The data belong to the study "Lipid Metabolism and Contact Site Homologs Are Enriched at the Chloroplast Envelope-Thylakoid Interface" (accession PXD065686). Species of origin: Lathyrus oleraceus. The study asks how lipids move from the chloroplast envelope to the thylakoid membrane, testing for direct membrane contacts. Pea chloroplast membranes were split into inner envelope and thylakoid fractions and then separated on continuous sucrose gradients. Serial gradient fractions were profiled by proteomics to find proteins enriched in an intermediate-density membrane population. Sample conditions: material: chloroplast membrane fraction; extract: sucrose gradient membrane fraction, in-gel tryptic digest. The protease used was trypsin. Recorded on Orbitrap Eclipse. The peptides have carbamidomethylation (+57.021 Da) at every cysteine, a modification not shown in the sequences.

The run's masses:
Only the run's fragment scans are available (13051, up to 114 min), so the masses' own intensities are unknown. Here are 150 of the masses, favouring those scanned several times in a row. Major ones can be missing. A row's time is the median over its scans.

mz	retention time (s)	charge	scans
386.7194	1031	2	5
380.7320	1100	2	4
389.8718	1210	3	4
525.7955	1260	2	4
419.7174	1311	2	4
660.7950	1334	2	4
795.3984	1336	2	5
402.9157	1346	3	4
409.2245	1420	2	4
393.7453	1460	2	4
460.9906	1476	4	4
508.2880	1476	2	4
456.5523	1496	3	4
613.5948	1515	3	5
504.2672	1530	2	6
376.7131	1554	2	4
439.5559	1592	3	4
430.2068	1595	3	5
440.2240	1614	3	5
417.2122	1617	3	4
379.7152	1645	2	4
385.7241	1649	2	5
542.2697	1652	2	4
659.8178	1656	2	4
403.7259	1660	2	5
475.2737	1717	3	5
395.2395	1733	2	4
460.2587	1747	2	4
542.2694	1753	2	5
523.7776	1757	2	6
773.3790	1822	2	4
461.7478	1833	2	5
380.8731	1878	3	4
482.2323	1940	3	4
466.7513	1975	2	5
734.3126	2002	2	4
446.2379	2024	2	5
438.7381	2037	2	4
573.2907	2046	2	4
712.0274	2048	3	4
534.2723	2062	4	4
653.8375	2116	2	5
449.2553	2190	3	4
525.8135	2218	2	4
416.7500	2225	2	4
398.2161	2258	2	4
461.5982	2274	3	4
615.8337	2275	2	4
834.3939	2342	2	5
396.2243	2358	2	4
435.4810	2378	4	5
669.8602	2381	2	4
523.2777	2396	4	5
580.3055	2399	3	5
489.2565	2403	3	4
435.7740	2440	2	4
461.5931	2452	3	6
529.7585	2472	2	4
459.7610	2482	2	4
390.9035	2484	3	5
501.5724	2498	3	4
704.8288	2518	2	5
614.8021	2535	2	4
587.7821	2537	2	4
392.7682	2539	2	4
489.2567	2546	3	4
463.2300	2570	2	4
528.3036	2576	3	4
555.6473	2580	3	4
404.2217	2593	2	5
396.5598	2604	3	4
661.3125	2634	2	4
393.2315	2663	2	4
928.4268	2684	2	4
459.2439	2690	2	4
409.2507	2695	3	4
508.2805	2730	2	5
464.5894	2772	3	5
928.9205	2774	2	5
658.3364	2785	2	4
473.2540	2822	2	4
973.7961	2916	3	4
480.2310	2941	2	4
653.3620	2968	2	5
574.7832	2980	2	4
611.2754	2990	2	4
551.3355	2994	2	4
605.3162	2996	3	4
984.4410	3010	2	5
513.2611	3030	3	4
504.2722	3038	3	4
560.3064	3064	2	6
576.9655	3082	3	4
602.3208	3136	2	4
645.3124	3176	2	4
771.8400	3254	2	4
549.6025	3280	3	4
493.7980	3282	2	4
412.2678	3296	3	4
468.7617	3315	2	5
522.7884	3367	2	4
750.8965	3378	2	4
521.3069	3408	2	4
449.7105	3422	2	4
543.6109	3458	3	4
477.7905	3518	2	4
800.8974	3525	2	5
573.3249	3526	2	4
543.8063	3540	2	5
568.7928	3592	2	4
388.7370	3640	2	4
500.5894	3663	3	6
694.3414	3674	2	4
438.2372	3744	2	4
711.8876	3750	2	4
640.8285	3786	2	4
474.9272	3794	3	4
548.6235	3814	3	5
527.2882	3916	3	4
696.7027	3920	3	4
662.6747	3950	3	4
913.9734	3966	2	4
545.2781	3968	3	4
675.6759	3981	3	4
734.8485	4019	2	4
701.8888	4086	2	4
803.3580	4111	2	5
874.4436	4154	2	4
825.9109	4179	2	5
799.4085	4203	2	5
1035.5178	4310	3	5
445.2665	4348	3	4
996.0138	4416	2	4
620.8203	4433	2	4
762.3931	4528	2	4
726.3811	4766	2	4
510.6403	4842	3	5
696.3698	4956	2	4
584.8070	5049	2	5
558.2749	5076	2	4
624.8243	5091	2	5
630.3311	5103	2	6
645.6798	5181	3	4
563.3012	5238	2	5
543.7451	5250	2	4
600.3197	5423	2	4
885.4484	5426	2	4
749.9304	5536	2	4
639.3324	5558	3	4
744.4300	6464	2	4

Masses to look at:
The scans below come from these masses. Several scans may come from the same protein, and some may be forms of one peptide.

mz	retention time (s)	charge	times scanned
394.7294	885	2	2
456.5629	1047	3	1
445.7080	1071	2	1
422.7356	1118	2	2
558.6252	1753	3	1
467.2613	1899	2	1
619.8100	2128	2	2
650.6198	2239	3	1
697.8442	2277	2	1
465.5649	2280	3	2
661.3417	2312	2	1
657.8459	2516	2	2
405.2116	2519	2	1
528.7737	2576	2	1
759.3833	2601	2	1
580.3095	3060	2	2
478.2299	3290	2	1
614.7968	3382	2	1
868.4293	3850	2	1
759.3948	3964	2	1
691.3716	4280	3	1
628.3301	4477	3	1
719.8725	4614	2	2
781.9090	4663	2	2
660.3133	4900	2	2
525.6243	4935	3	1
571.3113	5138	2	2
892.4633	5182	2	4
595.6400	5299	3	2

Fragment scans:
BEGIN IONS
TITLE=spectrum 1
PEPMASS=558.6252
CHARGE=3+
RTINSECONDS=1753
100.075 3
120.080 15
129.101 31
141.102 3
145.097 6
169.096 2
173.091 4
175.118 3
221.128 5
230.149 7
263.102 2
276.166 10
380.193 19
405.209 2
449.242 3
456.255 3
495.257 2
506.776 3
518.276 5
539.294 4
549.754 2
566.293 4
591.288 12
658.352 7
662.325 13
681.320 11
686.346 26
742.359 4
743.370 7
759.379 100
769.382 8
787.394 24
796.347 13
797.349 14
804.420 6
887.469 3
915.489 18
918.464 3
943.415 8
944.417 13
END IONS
Top hit: RDIATETKPAWETR
Est. probability: 0.99
Fragment matches: PA-CO internal at 141.102, AT-CO internal at 145.097, PA internal at 169.096, AT internal at 173.091, y1 at 175.118, TK internal at 230.149, y2 at 276.166, y6^2 at 380.193, y3 at 405.209, b8-H2O^2 at 449.242, b4 at 456.255, b9^2 at 506.776, b5-H2O at 539.294, y4 at 591.288, a6 at 658.352, y5 at 662.325, b6 at 686.346, y6 at 759.379, b7-H2O at 769.382, b7 at 787.394, y7 at 887.469, b8 at 915.489

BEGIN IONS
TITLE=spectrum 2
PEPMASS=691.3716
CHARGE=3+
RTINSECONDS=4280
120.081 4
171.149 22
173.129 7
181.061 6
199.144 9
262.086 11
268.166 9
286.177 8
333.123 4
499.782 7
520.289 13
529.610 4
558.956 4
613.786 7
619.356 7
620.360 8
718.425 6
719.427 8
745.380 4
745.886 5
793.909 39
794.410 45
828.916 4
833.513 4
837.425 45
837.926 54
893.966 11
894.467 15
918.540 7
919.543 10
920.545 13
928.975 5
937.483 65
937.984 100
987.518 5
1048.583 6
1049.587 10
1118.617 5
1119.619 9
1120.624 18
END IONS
Top hit: VVSISPFQSEGPRPVMVSR
Est. probability: 0.90
Fragment matches: imm(F) at 120.081, a2 at 171.149, b2 at 199.144, b3-H2O at 268.166, b3 at 286.177, y9^2 at 499.782, y13^2 at 745.380, y13^2+i at 745.886, y14^2 at 793.909, y14^2+i at 794.410, y15-NH3^2 at 828.916, y15^2 at 837.425, y15^2+i at 837.926, y16^2 at 893.966, y16^2+i at 894.467, y17-NH3^2 at 928.975, y17^2 at 937.483, y17^2+i at 937.984
Probable second peptide in the scan: NM(+15.99)AESLVVPTFR, charge 2, m/z 690.35; its peaks: b2 at 262.086, b3 at 333.123, y4 at 520.289, y5 at 619.356, y6 at 718.425, y8 at 918.540, y10 at 1118.617

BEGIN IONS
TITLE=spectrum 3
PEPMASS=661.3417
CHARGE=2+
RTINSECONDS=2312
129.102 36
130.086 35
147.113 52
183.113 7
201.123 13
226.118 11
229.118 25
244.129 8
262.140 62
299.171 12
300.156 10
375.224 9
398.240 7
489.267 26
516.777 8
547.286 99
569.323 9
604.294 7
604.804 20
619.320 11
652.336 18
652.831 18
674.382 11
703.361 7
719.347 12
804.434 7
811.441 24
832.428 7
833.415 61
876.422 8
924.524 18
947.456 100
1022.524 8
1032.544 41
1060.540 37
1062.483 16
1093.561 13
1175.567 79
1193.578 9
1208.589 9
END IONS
Top hit: LDAYRVDNLDK
Est. probability: 0.99
Fragment matches: y1-H2O at 129.102, y1-NH3 at 130.086, y1 at 147.113, a2 at 201.123, b2 at 229.118, y2-H2O at 244.129, y2 at 262.140, b3 at 300.156, y3 at 375.224, y4 at 489.267, y9^2 at 547.286, y5 at 604.294, y10^2 at 604.804, b5 at 619.320, precursor-H2O^2 at 652.336, precursor-NH3^2 at 652.831, y6 at 703.361, b7 at 833.415, b8 at 947.456, y8 at 1022.524, a9 at 1032.544, b9 at 1060.540, y9 at 1093.561, b10 at 1175.567, y10 at 1208.589
Probable second peptide in the scan: LANVLHANQLTK, charge 2, m/z 661.38; its peaks: b3 at 299.171, b4 at 398.240, y6 at 674.382, y7 at 811.441, y8 at 924.524

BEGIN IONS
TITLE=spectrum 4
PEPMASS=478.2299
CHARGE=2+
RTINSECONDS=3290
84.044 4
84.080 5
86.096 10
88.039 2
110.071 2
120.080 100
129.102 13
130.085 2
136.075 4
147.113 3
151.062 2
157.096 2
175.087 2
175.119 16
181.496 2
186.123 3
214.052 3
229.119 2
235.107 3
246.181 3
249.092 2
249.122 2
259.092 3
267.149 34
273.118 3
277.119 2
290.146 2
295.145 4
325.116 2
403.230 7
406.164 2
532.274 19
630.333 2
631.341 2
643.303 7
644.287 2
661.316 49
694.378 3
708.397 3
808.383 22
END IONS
Top hit: FFEELDR
Est. probability: 0.99
Fragment matches: imm(E-H2O) at 84.044, imm(L/I) at 86.096, imm(D) at 88.039, imm(F) at 120.080, y1 at 175.119, LD internal at 229.119, FE-CO internal at 249.122, EE internal at 259.092, a2 at 267.149, y2-NH3 at 273.118, FE internal at 277.119, y2 at 290.146, b2 at 295.145, y3 at 403.230, FEE internal at 406.164, y4 at 532.274, y5-H2O at 643.303, y5-NH3 at 644.287, y5 at 661.316, y6 at 808.383

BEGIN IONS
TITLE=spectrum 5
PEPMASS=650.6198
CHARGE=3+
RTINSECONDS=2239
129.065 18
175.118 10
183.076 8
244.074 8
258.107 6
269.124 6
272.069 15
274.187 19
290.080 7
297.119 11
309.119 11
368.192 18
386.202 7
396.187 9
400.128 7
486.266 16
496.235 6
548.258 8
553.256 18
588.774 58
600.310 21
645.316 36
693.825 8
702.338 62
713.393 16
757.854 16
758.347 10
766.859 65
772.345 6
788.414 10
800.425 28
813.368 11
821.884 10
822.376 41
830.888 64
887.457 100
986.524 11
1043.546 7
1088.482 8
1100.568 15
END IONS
Top hit: ECQENLANCEEELRR
Est. probability: 0.99
Fragment matches: y1 at 175.118, QE internal at 258.107, b2-H2O at 272.069, b2 at 290.080, b3-H2O at 400.128, y7^2 at 496.235, y8^2 at 553.256, y9^2 at 588.774, y10^2 at 645.316, y11-NH3^2 at 693.825, y11^2 at 702.338, y12-H2O^2 at 757.854, y12-NH3^2 at 758.347, y12^2 at 766.859, y13-H2O^2 at 821.884, y13-NH3^2 at 822.376, y13^2 at 830.888, y8-NH3 at 1088.482

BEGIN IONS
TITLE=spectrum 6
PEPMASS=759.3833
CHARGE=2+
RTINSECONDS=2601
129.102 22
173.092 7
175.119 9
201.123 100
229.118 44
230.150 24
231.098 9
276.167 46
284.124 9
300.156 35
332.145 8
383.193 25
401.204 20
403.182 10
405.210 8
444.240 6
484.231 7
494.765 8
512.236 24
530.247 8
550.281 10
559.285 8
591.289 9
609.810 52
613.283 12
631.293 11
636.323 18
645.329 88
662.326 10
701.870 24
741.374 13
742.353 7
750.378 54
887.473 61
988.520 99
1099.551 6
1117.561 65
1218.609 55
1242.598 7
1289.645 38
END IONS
Against scan 1, the neutral mass is about 156.10 Da lighter. The peaks in common include scan 1's y1, y2, y3, y4, y5 and y7. Shifted by that mass: that scan's b4 to 300.156 (b3 here), b6 to 530.247 (b5 here), b7 to 631.293 (b6 here).
Top hit: DIATETKPAWETR
Est. probability: 0.99
Fragment matches: AT internal at 173.092, y1 at 175.119, a2 at 201.123, b2 at 229.118, TK internal at 230.150, TE internal at 231.098, y2 at 276.167, b3 at 300.156, TET internal at 332.145, b4-H2O at 383.193, b4 at 401.204, ATET internal at 403.182, y3 at 405.210, y7^2 at 444.240, y8^2 at 494.765, b5-H2O at 512.236, b5 at 530.247, y9-H2O^2 at 550.281, y9^2 at 559.285, y4 at 591.289, y10^2 at 609.810, b6-H2O at 613.283, b6 at 631.293, y11-H2O^2 at 636.323, y11^2 at 645.329, y5 at 662.326, y12^2 at 701.870, b7-H2O at 741.374, precursor-H2O^2 at 750.378, y7 at 887.473, y8 at 988.520, y9-H2O at 1099.551, y9 at 1117.561, y10 at 1218.609, b11 at 1242.598, y11 at 1289.645

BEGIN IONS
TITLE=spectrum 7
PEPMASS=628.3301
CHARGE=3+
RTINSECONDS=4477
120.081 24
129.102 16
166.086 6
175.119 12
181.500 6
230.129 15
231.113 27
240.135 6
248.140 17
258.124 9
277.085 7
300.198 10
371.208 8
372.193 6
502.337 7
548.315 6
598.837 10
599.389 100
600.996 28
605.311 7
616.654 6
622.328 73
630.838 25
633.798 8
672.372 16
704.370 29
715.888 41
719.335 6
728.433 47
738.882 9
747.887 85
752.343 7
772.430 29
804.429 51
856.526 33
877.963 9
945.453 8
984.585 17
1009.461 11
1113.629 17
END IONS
Top hit: QFLSFM(+15.99)EQKEPTILR
Est. probability: 0.99
Fragment matches: imm(F) at 120.081, y1 at 175.119, a2 at 248.140, b2-H2O at 258.124, M(+15.99)E internal at 277.085, y5^2 at 300.198, b3-H2O at 371.208, b3-NH3 at 372.193, y4 at 502.337, y9-H2O^2 at 548.315, y10-CH4SO^2 at 598.837, y5 at 599.389, b5-H2O at 605.311, precursor-H2O^3 at 622.328, y10^2 at 630.838, b10-H2O^2 at 633.798, y11-CH4SO^2 at 672.372, y11^2 at 704.370, y12-CH4SO^2 at 715.888, y6 at 728.433, y12-H2O^2 at 738.882, y12^2 at 747.887, b6-H2O at 752.343, y13-CH4SO^2 at 772.430, y13^2 at 804.429, y7 at 856.526, y14^2 at 877.963, y8 at 984.585, y9 at 1113.629

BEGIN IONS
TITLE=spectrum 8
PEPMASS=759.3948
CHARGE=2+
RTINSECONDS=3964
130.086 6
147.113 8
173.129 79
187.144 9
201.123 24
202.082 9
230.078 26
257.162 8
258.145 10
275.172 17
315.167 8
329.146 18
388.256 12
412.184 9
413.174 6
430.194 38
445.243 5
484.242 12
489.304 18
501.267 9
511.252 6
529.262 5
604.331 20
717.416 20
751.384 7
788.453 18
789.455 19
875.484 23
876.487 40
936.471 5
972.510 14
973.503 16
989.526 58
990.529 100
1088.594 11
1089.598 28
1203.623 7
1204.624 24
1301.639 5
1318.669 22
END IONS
Top hit: SLNDVNSALDTIQK
Est. probability: 0.99
Fragment matches: y1-NH3 at 130.086, y1 at 147.113, a2 at 173.129, b2 at 201.123, NS internal at 202.082, ND internal at 230.078, y2-H2O at 257.162, y2-NH3 at 258.145, y2 at 275.172, b3 at 315.167, NDV internal at 329.146, y3 at 388.256, b4-H2O at 412.184, b4 at 430.194, y4 at 489.304, a5 at 501.267, b5-H2O at 511.252, b5 at 529.262, y5 at 604.331, y6 at 717.416, y7 at 788.453, y8 at 875.484, y9-NH3 at 972.510, y9 at 989.526, y10 at 1088.594, y11 at 1203.623

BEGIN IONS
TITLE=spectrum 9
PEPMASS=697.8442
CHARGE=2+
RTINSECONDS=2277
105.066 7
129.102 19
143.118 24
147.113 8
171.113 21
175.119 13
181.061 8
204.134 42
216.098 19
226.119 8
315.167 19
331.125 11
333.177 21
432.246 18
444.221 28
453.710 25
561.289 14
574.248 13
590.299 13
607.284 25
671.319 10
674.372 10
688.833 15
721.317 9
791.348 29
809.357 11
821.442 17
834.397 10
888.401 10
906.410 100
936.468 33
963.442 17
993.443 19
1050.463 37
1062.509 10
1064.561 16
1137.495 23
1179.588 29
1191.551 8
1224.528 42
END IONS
Top hit: SQDKDFLEVEGK
Est. probability: 0.99
Fragment matches: y1-H2O at 129.102, y1 at 147.113, y2 at 204.134, b2 at 216.098, y3-H2O at 315.167, b3 at 331.125, y3 at 333.177, y4 at 432.246, y5 at 561.289, b5 at 574.248, y10^2 at 590.299, y6 at 674.372, precursor-H2O^2 at 688.833, b6 at 721.317, y7 at 821.442, b7 at 834.397, y8 at 936.468, b8 at 963.442, b9 at 1062.509, y9 at 1064.561, y10 at 1179.588, b10 at 1191.551

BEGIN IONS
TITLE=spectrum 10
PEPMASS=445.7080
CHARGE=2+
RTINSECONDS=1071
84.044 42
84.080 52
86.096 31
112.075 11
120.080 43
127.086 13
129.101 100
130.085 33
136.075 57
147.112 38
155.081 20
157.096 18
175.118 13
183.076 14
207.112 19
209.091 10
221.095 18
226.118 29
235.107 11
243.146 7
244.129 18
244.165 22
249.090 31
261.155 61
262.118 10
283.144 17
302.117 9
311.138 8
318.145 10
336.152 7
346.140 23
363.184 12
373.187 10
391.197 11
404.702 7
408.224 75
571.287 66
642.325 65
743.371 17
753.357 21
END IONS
Top hit: M(+15.99)TAYFNK
Est. probability: 0.99
Fragment matches: imm(K-NH3) at 84.080, imm(F) at 120.080, y1-H2O at 129.101, y1-NH3 at 130.085, imm(Y) at 136.075, y1 at 147.112, AY-CO internal at 207.112, a2 at 221.095, AY internal at 235.107, y2-H2O at 243.146, y2-NH3 at 244.129, b2 at 249.090, y2 at 261.155, FN internal at 262.118, YF-CO internal at 283.144, b3-H2O at 302.117, YF internal at 311.138, TAY-H2O internal at 318.145, TAY internal at 336.152, y6-H2O^2 at 363.184, y3-NH3 at 391.197, y3 at 408.224, y4 at 571.287, y5 at 642.325, y6 at 743.371

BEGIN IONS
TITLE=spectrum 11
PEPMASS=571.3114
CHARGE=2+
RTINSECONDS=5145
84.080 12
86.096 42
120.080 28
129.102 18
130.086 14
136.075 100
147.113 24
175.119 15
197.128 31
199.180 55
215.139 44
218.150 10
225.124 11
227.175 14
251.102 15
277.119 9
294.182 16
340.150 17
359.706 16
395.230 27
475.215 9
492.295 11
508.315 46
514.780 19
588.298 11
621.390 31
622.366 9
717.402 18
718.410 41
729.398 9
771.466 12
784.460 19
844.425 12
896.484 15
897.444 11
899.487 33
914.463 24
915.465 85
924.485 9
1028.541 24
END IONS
Top hit: ELDYILTFK
Est. probability: 0.99
Fragment matches: imm(K-NH3) at 84.080, imm(L/I) at 86.096, imm(F) at 120.080, y1-H2O at 129.102, y1-NH3 at 130.086, imm(Y) at 136.075, y1 at 147.113, IL-CO internal at 199.180, a2 at 215.139, b2-H2O at 225.124, IL internal at 227.175, y2 at 294.182, b3-H2O at 340.150, y3 at 395.230, y4 at 508.315, y6 at 784.460, y7 at 899.487

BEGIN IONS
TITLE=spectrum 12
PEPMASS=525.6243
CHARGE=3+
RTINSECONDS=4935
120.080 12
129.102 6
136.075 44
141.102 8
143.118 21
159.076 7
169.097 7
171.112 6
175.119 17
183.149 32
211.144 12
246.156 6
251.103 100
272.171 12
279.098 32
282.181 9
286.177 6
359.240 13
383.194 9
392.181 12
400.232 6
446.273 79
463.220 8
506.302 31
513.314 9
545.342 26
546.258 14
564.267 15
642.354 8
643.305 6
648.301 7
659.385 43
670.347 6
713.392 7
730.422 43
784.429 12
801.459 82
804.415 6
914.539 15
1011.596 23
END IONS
Top hit: DYLATPIAANVSLAR
Est. probability: 0.99
Fragment matches: imm(Y) at 136.075, y1 at 175.119, PI-CO internal at 183.149, PI internal at 211.144, y2 at 246.156, a2 at 251.103, b2 at 279.098, PIA internal at 282.181, LAT internal at 286.177, y3 at 359.240, b3 at 392.181, y4 at 446.273, b4 at 463.220, y10^2 at 506.302, y5 at 545.342, b5-H2O at 546.258, b5 at 564.267, y6-NH3 at 642.354, b6-H2O at 643.305, y6 at 659.385, y7-NH3 at 713.392, y7 at 730.422, y8-NH3 at 784.429, y8 at 801.459, y9 at 914.539, y10 at 1011.596

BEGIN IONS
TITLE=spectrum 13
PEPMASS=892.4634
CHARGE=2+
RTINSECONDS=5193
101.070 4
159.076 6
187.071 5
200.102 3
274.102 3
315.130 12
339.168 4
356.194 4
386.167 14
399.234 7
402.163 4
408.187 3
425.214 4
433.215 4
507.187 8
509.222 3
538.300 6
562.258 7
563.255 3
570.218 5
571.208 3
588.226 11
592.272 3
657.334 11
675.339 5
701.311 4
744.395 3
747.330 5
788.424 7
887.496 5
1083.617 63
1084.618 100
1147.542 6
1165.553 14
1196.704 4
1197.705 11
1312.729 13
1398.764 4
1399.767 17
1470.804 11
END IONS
Top hit: DAQASDIPVVLIENSGR
Est. probability: 0.99
Fragment matches: imm(Q) at 101.070, a2 at 159.076, b2 at 187.071, AQ internal at 200.102, ASD internal at 274.102, b3 at 315.130, b4 at 386.167, QASD internal at 402.163, y4 at 433.215, y5 at 562.258, b6-H2O at 570.218, b6 at 588.226, y6-H2O at 657.334, y6 at 675.339, b7 at 701.311, y7 at 788.424, y8 at 887.496, y10 at 1083.617, y11 at 1196.704, y13 at 1398.764

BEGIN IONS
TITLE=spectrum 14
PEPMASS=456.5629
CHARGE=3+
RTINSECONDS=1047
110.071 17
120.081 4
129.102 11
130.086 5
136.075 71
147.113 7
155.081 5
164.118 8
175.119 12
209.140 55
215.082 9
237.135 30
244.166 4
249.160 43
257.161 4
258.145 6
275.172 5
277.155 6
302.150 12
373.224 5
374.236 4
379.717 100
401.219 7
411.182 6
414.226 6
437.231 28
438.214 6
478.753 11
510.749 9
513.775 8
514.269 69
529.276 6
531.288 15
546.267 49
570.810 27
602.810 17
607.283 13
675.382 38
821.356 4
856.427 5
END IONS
Top hit: unknown

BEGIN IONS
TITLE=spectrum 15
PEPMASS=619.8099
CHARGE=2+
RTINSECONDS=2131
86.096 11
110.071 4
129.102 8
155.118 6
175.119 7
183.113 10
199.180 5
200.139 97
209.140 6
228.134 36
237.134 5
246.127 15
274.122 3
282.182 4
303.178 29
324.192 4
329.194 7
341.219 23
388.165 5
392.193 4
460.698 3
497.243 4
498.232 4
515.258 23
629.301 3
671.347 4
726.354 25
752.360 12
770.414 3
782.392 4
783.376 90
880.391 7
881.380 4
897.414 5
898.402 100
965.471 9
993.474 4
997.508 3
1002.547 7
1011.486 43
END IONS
Top hit: NLIDGPNPN(+0.98)QR
Est. probability: 0.95
Fragment matches: imm(L/I) at 86.096, y1 at 175.119, a2 at 200.139, b2 at 228.134, y2 at 303.178, b3-NH3 at 324.192, b3 at 341.219, y7^2 at 392.193, y9-H2O^2 at 497.243, y4-NH3 at 498.232, y4 at 515.258, y5 at 629.301, y6 at 726.354, y7 at 783.376, y8-H2O at 880.391, y8-NH3 at 881.380, y8 at 898.402, y9-H2O at 993.474, y9 at 1011.486

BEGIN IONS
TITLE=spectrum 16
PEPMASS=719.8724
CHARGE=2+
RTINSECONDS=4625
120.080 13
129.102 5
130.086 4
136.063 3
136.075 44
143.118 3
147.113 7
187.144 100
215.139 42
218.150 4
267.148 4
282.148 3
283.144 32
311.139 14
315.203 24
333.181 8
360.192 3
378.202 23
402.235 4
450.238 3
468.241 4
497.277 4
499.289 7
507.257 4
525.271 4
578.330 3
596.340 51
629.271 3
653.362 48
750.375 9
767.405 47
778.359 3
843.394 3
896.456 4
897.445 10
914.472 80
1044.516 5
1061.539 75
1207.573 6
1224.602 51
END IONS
Top hit: TLYFFNGPPSPAK
Est. probability: 0.99
Fragment matches: imm(F) at 120.080, y1-H2O at 129.102, y1-NH3 at 130.086, imm(Y) at 136.075, y1 at 147.113, a2 at 187.144, b2 at 215.139, y2 at 218.150, YF-CO internal at 283.144, YF internal at 311.139, y3 at 315.203, b3-H2O at 360.192, b3 at 378.202, y4 at 402.235, PPSPA internal at 450.238, a4 at 497.277, y5 at 499.289, b4-H2O at 507.257, b4 at 525.271, y6-H2O at 578.330, y6 at 596.340, y7 at 653.362, y8-NH3 at 750.375, y8 at 767.405, y9-H2O at 896.456, y9-NH3 at 897.445, y9 at 914.472, y10-NH3 at 1044.516, y10 at 1061.539, y11-NH3 at 1207.573, y11 at 1224.602

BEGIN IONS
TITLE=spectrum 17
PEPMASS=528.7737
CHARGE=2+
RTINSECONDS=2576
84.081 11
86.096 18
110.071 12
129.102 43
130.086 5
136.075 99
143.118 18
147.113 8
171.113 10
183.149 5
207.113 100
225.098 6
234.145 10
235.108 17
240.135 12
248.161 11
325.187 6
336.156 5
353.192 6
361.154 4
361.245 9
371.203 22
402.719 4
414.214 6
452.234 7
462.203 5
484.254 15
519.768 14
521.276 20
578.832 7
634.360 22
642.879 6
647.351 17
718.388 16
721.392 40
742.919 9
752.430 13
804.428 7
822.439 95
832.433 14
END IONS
Top hit: AYTSLCLTK
Est. probability: 0.99
Fragment matches: imm(K-NH3) at 84.081, imm(L/I) at 86.096, y1-H2O at 129.102, y1-NH3 at 130.086, imm(Y) at 136.075, y1 at 147.113, a2 at 207.113, b2 at 235.108, y2 at 248.161, b3 at 336.156, SLC internal at 361.154, y3 at 361.245, y7-H2O^2 at 402.719, TSLC internal at 462.203, y8-H2O^2 at 484.254, precursor-H2O^2 at 519.768, y4 at 521.276, y5 at 634.360, y6 at 721.392, y7-H2O at 804.428, y7 at 822.439
Probable second peptide in the scan: VAEKPLNLAYIHSK, charge 3, m/z 528.30; its peaks: b2 at 171.113, y2 at 234.145, y3 at 371.203, y5 at 647.351, y6 at 718.388, b7 at 752.430

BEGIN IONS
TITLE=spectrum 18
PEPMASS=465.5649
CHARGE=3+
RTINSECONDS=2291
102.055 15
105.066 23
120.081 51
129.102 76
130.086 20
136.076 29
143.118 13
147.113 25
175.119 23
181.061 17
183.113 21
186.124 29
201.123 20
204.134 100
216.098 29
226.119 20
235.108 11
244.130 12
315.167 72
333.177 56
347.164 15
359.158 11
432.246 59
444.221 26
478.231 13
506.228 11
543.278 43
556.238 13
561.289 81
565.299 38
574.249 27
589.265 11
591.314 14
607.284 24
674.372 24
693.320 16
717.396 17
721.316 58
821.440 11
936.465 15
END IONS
The same neutral mass as scan 9, at another charge and at about the same time. Shared peaks include scan 9's y1, y2, y3, y4, y5, y6, y7 and y8.
Top hit: SQDKDFLEVEGK
Est. probability: 0.99
Fragment matches: imm(E) at 102.055, imm(F) at 120.081, y1-H2O at 129.102, y1-NH3 at 130.086, y1 at 147.113, y2-H2O at 186.124, y2 at 204.134, b2 at 216.098, DK internal at 244.130, y3-H2O at 315.167, y3 at 333.177, DKD internal at 359.158, y4 at 432.246, DKDF internal at 506.228, y5-H2O at 543.278, b5-H2O at 556.238, y5 at 561.289, b5 at 574.249, y6 at 674.372, a6 at 693.320, b6 at 721.316, y7 at 821.440, y8 at 936.465

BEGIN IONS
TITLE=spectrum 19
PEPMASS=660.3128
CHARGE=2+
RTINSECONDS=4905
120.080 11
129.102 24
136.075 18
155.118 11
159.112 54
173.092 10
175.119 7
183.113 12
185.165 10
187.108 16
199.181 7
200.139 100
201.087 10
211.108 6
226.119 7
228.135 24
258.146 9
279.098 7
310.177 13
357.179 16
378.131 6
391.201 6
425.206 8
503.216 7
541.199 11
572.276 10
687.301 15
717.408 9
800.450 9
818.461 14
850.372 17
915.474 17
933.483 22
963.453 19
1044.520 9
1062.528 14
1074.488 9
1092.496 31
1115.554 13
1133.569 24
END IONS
Top hit: NIELYDFDKY
Est. probability: 0.99
Fragment matches: imm(F) at 120.080, imm(Y) at 136.075, a2 at 200.139, b2-NH3 at 211.108, b2 at 228.135, YD internal at 279.098, y2 at 310.177, b3 at 357.179, DFD internal at 378.131, FDK internal at 391.201, y3 at 425.206, YDFD internal at 541.199, y4 at 572.276, y5 at 687.301, y6 at 850.372, y7 at 963.453, y8-H2O at 1074.488, y8 at 1092.496

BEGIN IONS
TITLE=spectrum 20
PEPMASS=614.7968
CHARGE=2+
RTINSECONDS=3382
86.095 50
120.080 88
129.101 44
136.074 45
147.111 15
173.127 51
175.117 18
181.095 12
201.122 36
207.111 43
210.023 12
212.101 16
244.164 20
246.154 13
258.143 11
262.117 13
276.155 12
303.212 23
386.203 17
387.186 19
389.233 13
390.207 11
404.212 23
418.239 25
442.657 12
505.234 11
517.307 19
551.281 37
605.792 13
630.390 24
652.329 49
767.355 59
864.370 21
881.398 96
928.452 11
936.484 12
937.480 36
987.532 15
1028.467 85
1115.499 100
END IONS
Top hit: ISFNDTFQEK
Est. probability: 0.99
Fragment matches: imm(L/I) at 86.095, imm(F) at 120.080, y1-H2O at 129.101, y1 at 147.111, a2 at 173.127, b2 at 201.122, y2-H2O at 258.143, FN internal at 262.117, y2 at 276.155, y3-H2O at 386.203, y3-NH3 at 387.186, y3 at 404.212, y4 at 551.281, precursor-H2O^2 at 605.792, y5 at 652.329, y6 at 767.355, y7-NH3 at 864.370, y7 at 881.398, y8 at 1028.467, y9 at 1115.499

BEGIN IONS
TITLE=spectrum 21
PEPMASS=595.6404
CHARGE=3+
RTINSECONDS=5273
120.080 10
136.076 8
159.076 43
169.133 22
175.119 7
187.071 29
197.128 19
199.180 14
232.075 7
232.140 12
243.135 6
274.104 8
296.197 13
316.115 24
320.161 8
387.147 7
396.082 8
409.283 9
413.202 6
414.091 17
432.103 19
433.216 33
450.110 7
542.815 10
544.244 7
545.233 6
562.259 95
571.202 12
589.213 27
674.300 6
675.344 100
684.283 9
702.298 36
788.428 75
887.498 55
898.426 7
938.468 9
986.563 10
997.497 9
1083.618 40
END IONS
Compared with scan 13, this peptide measures about 0.99 Da heavier. The peaks in common include that scan's b2, y4, y5, y6, y7, y8 and y10. Moved by the same mass: that scan's b3 to 316.115, b4 to 387.147, b6 to 589.213, b7 to 702.298.
Top hit: DAQ(+0.98)ASDIPVVLIENSGR
Est. probability: 0.99
Fragment matches: a2 at 159.076, PV-CO internal at 169.133, y1 at 175.119, b2 at 187.071, PV internal at 197.128, y2 at 232.140, IE internal at 243.135, ASD internal at 274.104, PVV internal at 296.197, b3 at 316.115, b4 at 387.147, IPVV internal at 409.283, SDIP internal at 413.202, y4 at 433.216, y5-H2O at 544.244, y5-NH3 at 545.233, y5 at 562.259, b6-H2O at 571.202, b6 at 589.213, a7 at 674.300, y6 at 675.344, b7-H2O at 684.283, b7 at 702.298, y7 at 788.428, y8 at 887.498, b9 at 898.426, y9 at 986.563, b10 at 997.497, y10 at 1083.618

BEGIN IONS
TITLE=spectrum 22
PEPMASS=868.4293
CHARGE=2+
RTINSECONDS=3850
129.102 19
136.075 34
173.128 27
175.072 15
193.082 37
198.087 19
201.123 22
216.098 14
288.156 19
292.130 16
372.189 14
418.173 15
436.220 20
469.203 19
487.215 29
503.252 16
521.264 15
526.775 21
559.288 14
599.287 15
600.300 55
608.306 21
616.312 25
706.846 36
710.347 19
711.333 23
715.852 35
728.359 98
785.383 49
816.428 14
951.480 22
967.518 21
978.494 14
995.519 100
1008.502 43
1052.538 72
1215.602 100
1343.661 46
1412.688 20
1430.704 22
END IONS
Top hit: KQDDIQGPLGYQSLSS
Est. probability: 0.99
Fragment matches: imm(Y) at 136.075, SL-CO internal at 173.128, y2-H2O at 175.072, y2 at 193.082, QS-H2O internal at 198.087, SL internal at 201.123, QS internal at 216.098, y3-H2O at 288.156, YQ internal at 292.130, b3 at 372.189, b4-H2O at 469.203, b4 at 487.215, y5-H2O at 503.252, y5 at 521.264, b10^2 at 526.775, PLGYQ internal at 559.288, b5 at 600.300, b11^2 at 608.306, b13-H2O^2 at 706.846, b6-H2O at 710.347, b6-NH3 at 711.333, b13^2 at 715.852, b6 at 728.359, b7 at 785.383, y9 at 951.480, a9 at 967.518, b9-NH3 at 978.494, b9 at 995.519, y10 at 1008.502, b10 at 1052.538, b11 at 1215.602, b12 at 1343.661, b13-H2O at 1412.688, b13 at 1430.704

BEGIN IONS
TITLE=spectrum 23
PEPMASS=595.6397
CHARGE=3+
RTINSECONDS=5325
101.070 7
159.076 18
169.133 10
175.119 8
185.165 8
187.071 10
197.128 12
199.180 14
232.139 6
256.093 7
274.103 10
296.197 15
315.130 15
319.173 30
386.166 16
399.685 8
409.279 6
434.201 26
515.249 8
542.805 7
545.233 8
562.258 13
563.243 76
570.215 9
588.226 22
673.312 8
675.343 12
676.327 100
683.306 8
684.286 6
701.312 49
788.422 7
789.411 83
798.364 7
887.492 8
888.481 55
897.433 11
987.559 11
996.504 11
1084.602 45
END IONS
Same precursor as scan 21. A modification may sit on another residue here, which would move the fragments between the two sites. Recurring here: that scan's b2, y1 and y2.
Top hit: DAQASDIPVVLIEN(+0.98)SGR
Est. probability: 0.99
Fragment matches: imm(Q) at 101.070, a2 at 159.076, PV-CO internal at 169.133, y1 at 175.119, b2 at 187.071, PV internal at 197.128, y2 at 232.139, ASD-H2O internal at 256.093, ASD internal at 274.103, PVV internal at 296.197, b3 at 315.130, y3 at 319.173, b4 at 386.166, IPVV internal at 409.279, y4 at 434.201, y10^2 at 542.805, y5-H2O at 545.233, y5 at 563.243, b6-H2O at 570.215, b6 at 588.226, a7 at 673.312, y6 at 676.327, b7-H2O at 683.306, b7-NH3 at 684.286, b7 at 701.312, y7 at 789.411, b8 at 798.364, y8 at 888.481, b9 at 897.433, b10 at 996.504, y10 at 1084.602

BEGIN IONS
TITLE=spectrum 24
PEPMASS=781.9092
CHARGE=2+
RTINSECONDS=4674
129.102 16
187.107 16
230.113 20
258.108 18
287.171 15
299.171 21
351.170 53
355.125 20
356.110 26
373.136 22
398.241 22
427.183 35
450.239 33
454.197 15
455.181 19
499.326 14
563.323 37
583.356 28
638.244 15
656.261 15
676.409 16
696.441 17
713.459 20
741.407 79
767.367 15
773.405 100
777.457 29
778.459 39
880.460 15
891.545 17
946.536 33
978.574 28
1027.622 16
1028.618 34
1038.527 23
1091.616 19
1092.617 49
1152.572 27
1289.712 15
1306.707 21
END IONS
Top hit: QEDVNSLTILVM(+15.99)GK
Est. probability: 0.99
Fragment matches: y1-H2O at 129.102, y2-NH3 at 187.107, a2 at 230.113, b2 at 258.108, y3-CH4SO at 287.171, y3 at 351.170, b3-H2O at 355.125, b3-NH3 at 356.110, b3 at 373.136, y4 at 450.239, b4-H2O at 454.197, b4-NH3 at 455.181, y5-CH4SO at 499.326, y5 at 563.323, y6 at 676.409, y7-CH4SO at 713.459, y7 at 777.457, y10-CH4SO at 1027.622, y10 at 1091.616

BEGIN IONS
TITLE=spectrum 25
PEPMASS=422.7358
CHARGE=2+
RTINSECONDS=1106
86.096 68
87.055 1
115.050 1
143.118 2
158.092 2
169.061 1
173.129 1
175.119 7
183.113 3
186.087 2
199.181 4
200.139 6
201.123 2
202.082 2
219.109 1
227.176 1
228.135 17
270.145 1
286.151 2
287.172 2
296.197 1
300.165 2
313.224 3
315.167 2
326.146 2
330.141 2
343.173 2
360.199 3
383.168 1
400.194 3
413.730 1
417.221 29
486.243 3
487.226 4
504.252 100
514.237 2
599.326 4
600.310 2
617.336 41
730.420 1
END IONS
Top hit: GGLLSGGQR
Est. probability: 0.99
Fragment matches: imm(L/I) at 86.096, a2 at 87.055, b2 at 115.050, y1-NH3 at 158.092, LS-CO internal at 173.129, y1 at 175.119, LS-H2O internal at 183.113, GQ internal at 186.087, LL-CO internal at 199.181, a3 at 200.139, LS internal at 201.123, SGG internal at 202.082, LL internal at 227.176, b3 at 228.135, y2-NH3 at 286.151, y6-H2O^2 at 300.165, LSGG internal at 315.167, SGGQ internal at 330.141, y3-NH3 at 343.173, y3 at 360.199, y4-NH3 at 400.194, precursor-H2O^2 at 413.730, y4 at 417.221, y5-H2O at 486.243, y5-NH3 at 487.226, y5 at 504.252, y6-H2O at 599.326, y6-NH3 at 600.310, y6 at 617.336, y7 at 730.420

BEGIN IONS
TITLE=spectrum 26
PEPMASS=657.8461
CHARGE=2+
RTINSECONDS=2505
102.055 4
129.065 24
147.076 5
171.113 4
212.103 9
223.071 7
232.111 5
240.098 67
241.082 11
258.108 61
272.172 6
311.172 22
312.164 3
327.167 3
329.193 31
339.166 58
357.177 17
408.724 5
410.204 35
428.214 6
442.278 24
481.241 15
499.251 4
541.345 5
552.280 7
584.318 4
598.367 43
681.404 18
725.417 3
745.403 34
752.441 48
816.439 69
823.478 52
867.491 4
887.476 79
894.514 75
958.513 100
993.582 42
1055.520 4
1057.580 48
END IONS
Top hit: EQVAAAM(+15.99)GVLGPR
Est. probability: 0.99
Fragment matches: a1 at 102.055, VA internal at 171.113, b2-H2O at 240.098, b2-NH3 at 241.082, b2 at 258.108, y2 at 272.172, y3-NH3 at 312.164, y3 at 329.193, b3-H2O at 339.166, b3 at 357.177, y8^2 at 408.724, b4-H2O at 410.204, b4 at 428.214, y4 at 442.278, b5-H2O at 481.241, b5 at 499.251, y5 at 541.345, b6-H2O at 552.280, y6 at 598.367, y7-CH4SO at 681.404, y7 at 745.403, y8-CH4SO at 752.441, y8 at 816.439, y9-CH4SO at 823.478, y9 at 887.476, y10-CH4SO at 894.514, y10 at 958.513, y11-CH4SO at 993.582, y11 at 1057.580

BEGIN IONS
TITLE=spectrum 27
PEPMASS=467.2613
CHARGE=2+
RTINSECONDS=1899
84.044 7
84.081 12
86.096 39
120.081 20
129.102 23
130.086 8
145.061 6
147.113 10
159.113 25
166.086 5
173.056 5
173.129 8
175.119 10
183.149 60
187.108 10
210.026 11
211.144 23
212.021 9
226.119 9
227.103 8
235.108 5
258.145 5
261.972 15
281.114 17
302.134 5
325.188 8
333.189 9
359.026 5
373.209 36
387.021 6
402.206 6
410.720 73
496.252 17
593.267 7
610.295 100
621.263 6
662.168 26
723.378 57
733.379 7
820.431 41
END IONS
Top hit: IPINYASR
Est. probability: 0.99
Fragment matches: imm(L/I) at 86.096, y1 at 175.119, a2 at 183.149, b2 at 211.144, YA internal at 235.108, PIN internal at 325.188, y3 at 333.189, y7-NH3^2 at 402.206, y7^2 at 410.720, y4 at 496.252, y5-NH3 at 593.267, y5 at 610.295, y6 at 723.378, y7 at 820.431

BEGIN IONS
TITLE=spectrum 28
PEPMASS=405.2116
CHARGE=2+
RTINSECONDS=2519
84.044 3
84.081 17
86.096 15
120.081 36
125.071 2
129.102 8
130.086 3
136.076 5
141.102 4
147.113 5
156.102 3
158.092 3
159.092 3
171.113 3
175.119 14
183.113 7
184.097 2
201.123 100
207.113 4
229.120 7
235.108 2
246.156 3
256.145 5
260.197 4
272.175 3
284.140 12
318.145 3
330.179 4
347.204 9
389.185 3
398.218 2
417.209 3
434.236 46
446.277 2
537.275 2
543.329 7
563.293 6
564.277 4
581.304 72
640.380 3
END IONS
Top hit: DLFSTAR
Est. probability: 0.99
Fragment matches: imm(L/I) at 86.096, imm(F) at 120.081, y1-NH3 at 158.092, y1 at 175.119, a2 at 201.123, FS-CO internal at 207.113, b2 at 229.120, FS internal at 235.108, y2 at 246.156, y3-NH3 at 330.179, y3 at 347.204, y4-NH3 at 417.209, y4 at 434.236, y5-H2O at 563.293, y5 at 581.304

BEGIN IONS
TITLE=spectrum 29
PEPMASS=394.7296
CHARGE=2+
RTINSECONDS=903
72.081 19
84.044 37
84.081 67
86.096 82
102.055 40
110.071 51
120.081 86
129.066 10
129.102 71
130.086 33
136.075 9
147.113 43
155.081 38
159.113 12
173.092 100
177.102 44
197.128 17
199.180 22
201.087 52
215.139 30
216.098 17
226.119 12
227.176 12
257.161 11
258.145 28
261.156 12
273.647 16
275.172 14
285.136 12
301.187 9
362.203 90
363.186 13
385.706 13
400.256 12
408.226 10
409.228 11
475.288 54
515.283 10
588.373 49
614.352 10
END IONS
Top hit: AEIISQK
Est. probability: 0.99
Fragment matches: imm(E-H2O) at 84.044, imm(K-NH3) at 84.081, imm(L/I) at 86.096, imm(E) at 102.055, y1-H2O at 129.102, y1-NH3 at 130.086, y1 at 147.113, a2 at 173.092, II-CO internal at 199.180, b2 at 201.087, SQ internal at 216.098, II internal at 227.176, y2-H2O at 257.161, y2-NH3 at 258.145, y2 at 275.172, y3 at 362.203, y4 at 475.288, y5 at 588.373

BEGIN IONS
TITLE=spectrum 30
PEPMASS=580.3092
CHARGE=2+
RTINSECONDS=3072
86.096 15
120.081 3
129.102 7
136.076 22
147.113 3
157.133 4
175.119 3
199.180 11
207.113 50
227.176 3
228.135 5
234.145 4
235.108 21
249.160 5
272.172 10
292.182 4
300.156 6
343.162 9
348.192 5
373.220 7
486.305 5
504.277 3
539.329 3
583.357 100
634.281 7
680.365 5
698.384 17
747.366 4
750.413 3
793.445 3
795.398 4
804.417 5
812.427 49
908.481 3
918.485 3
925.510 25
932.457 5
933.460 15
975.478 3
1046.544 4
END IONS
Top hit: AYINDPITPR
Est. probability: 0.99
Fragment matches: imm(L/I) at 86.096, imm(Y) at 136.076, y1 at 175.119, a2 at 207.113, IN internal at 228.135, b2 at 235.108, y2 at 272.172, y5^2 at 292.182, IND internal at 343.162, b3 at 348.192, y3 at 373.220, y4 at 486.305, y5 at 583.357, y6 at 698.384, y7-NH3 at 795.398, y7 at 812.427, y8-NH3 at 908.481, y8 at 925.510

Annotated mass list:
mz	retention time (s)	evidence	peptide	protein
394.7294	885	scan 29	AEIISQK	SECY
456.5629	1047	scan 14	unknown	-
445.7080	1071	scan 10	M(+15.99)TAYFNK	Uncharacterized protein (A0A9D4WUV4)
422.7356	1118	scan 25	GGLLSGGQR	ABC transporter B member 28 (A0A9D5GX69)
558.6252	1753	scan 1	RDIATETKPAWETR	TOC34
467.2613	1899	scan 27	IPINYASR	SECY
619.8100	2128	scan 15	NLIDGPNPN(+0.98)QR	TOC34
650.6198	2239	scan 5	ECQENLANCEEELRR	K(+) efflux antiporter 2 (A0A9D4XWH9)
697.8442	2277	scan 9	SQDKDFLEVEGK	Rhodanese-like domain-containing protein 10 (A0A9D4VZX6)
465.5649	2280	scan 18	SQDKDFLEVEGK	Rhodanese-like domain-containing protein 10 (A0A9D4VZX6)
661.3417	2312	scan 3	LDAYRVDNLDK	TOC34
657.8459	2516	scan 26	EQVAAAM(+15.99)GVLGPR	Sedoheptulose-1,7-bisphosphatase, chloroplastic (A0A9D4WVP7)
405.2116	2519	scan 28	DLFSTAR	Inactive ATP-dependent zinc metalloprotease FTSHI 3 (A0A9D5BFE7)
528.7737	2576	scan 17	AYTSLCLTK	EF-hand domain-containing protein (A0A9D4WFK9)
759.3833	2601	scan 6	DIATETKPAWETR	TOC34
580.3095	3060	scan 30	AYINDPITPR	UOS1 (Q8S4X1)
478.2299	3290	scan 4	FFEELDR	EF-hand domain-containing protein (A0A9D4WFK9)
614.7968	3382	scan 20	ISFNDTFQEK	Uncharacterized protein (A0A9D4WUV4)
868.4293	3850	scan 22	KQDDIQGPLGYQSLSS	Inactive ATP-dependent zinc metalloprotease FTSHI 3 (A0A9D5BFE7)
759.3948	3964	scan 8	SLNDVNSALDTIQK	K(+) efflux antiporter 2 (A0A9D4XWH9)
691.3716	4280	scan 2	VVSISPFQSEGPRPVMVSR	TOC34
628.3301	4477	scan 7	QFLSFM(+15.99)EQKEPTILR	EF-hand domain-containing protein (A0A9D4WFK9)
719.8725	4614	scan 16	TLYFFNGPPSPAK	UOS1 (Q8S4X1)
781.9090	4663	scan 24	QEDVNSLTILVM(+15.99)GK	TOC34
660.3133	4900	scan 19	NIELYDFDKY	SECY
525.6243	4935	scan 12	DYLATPIAANVSLAR	Ferritin (A0A9D4W0Q4)
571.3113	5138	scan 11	ELDYILTFK	UOS1 (Q8S4X1)
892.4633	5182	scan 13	DAQASDIPVVLIENSGR	TOC34
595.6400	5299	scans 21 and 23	DAQASDIPVVLIEN(+0.98)SGR	TOC34

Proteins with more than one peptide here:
- Scans 1, 2, 3, 6, 13, 15, 21, 23 and 24: 7 peptides of Translocase of chloroplast 34 (TOC34, Q41009). These scans cover residues 34-47, 64-82, 129-139, 198-214, 255-265 and 291-304 of its 310 residues.
- Scans 4, 7 and 17: 3 peptides of EF-hand domain-containing protein (KIW84_065015, A0A9D4WFK9). These scans cover residues 365-371 and 416-439 of its 799 residues.
- Scans 5 and 8: 2 peptides of K(+) efflux antiporter 2 (KIW84_033671, A0A9D4XWH9). These scans cover residues 208-221 and 289-303 of its 1199 residues.
- Scans 10 and 20: 2 peptides of Uncharacterized protein (KIW84_054080, A0A9D4WUV4). These scans cover residues 108-117 and 141-147 of its 330 residues.
- Scans 11, 16 and 30: 3 peptides of UOS1 (Q8S4X1). These scans cover residues 110-122, 457-466 and 497-505 of its 620 residues.
- Scans 19, 27 and 29: 3 peptides of Preprotein translocase subunit SECY, chloroplastic (SECY, Q9XQU4). These scans cover residues 333-340, 509-515 and 518-527 of its 527 residues.
- Scans 22 and 28: 2 peptides of Inactive ATP-dependent zinc metalloprotease FTSHI 3 (KIW84_011624, A0A9D5BFE7). These scans cover residues 437-443 and 628-643 of its 643 residues.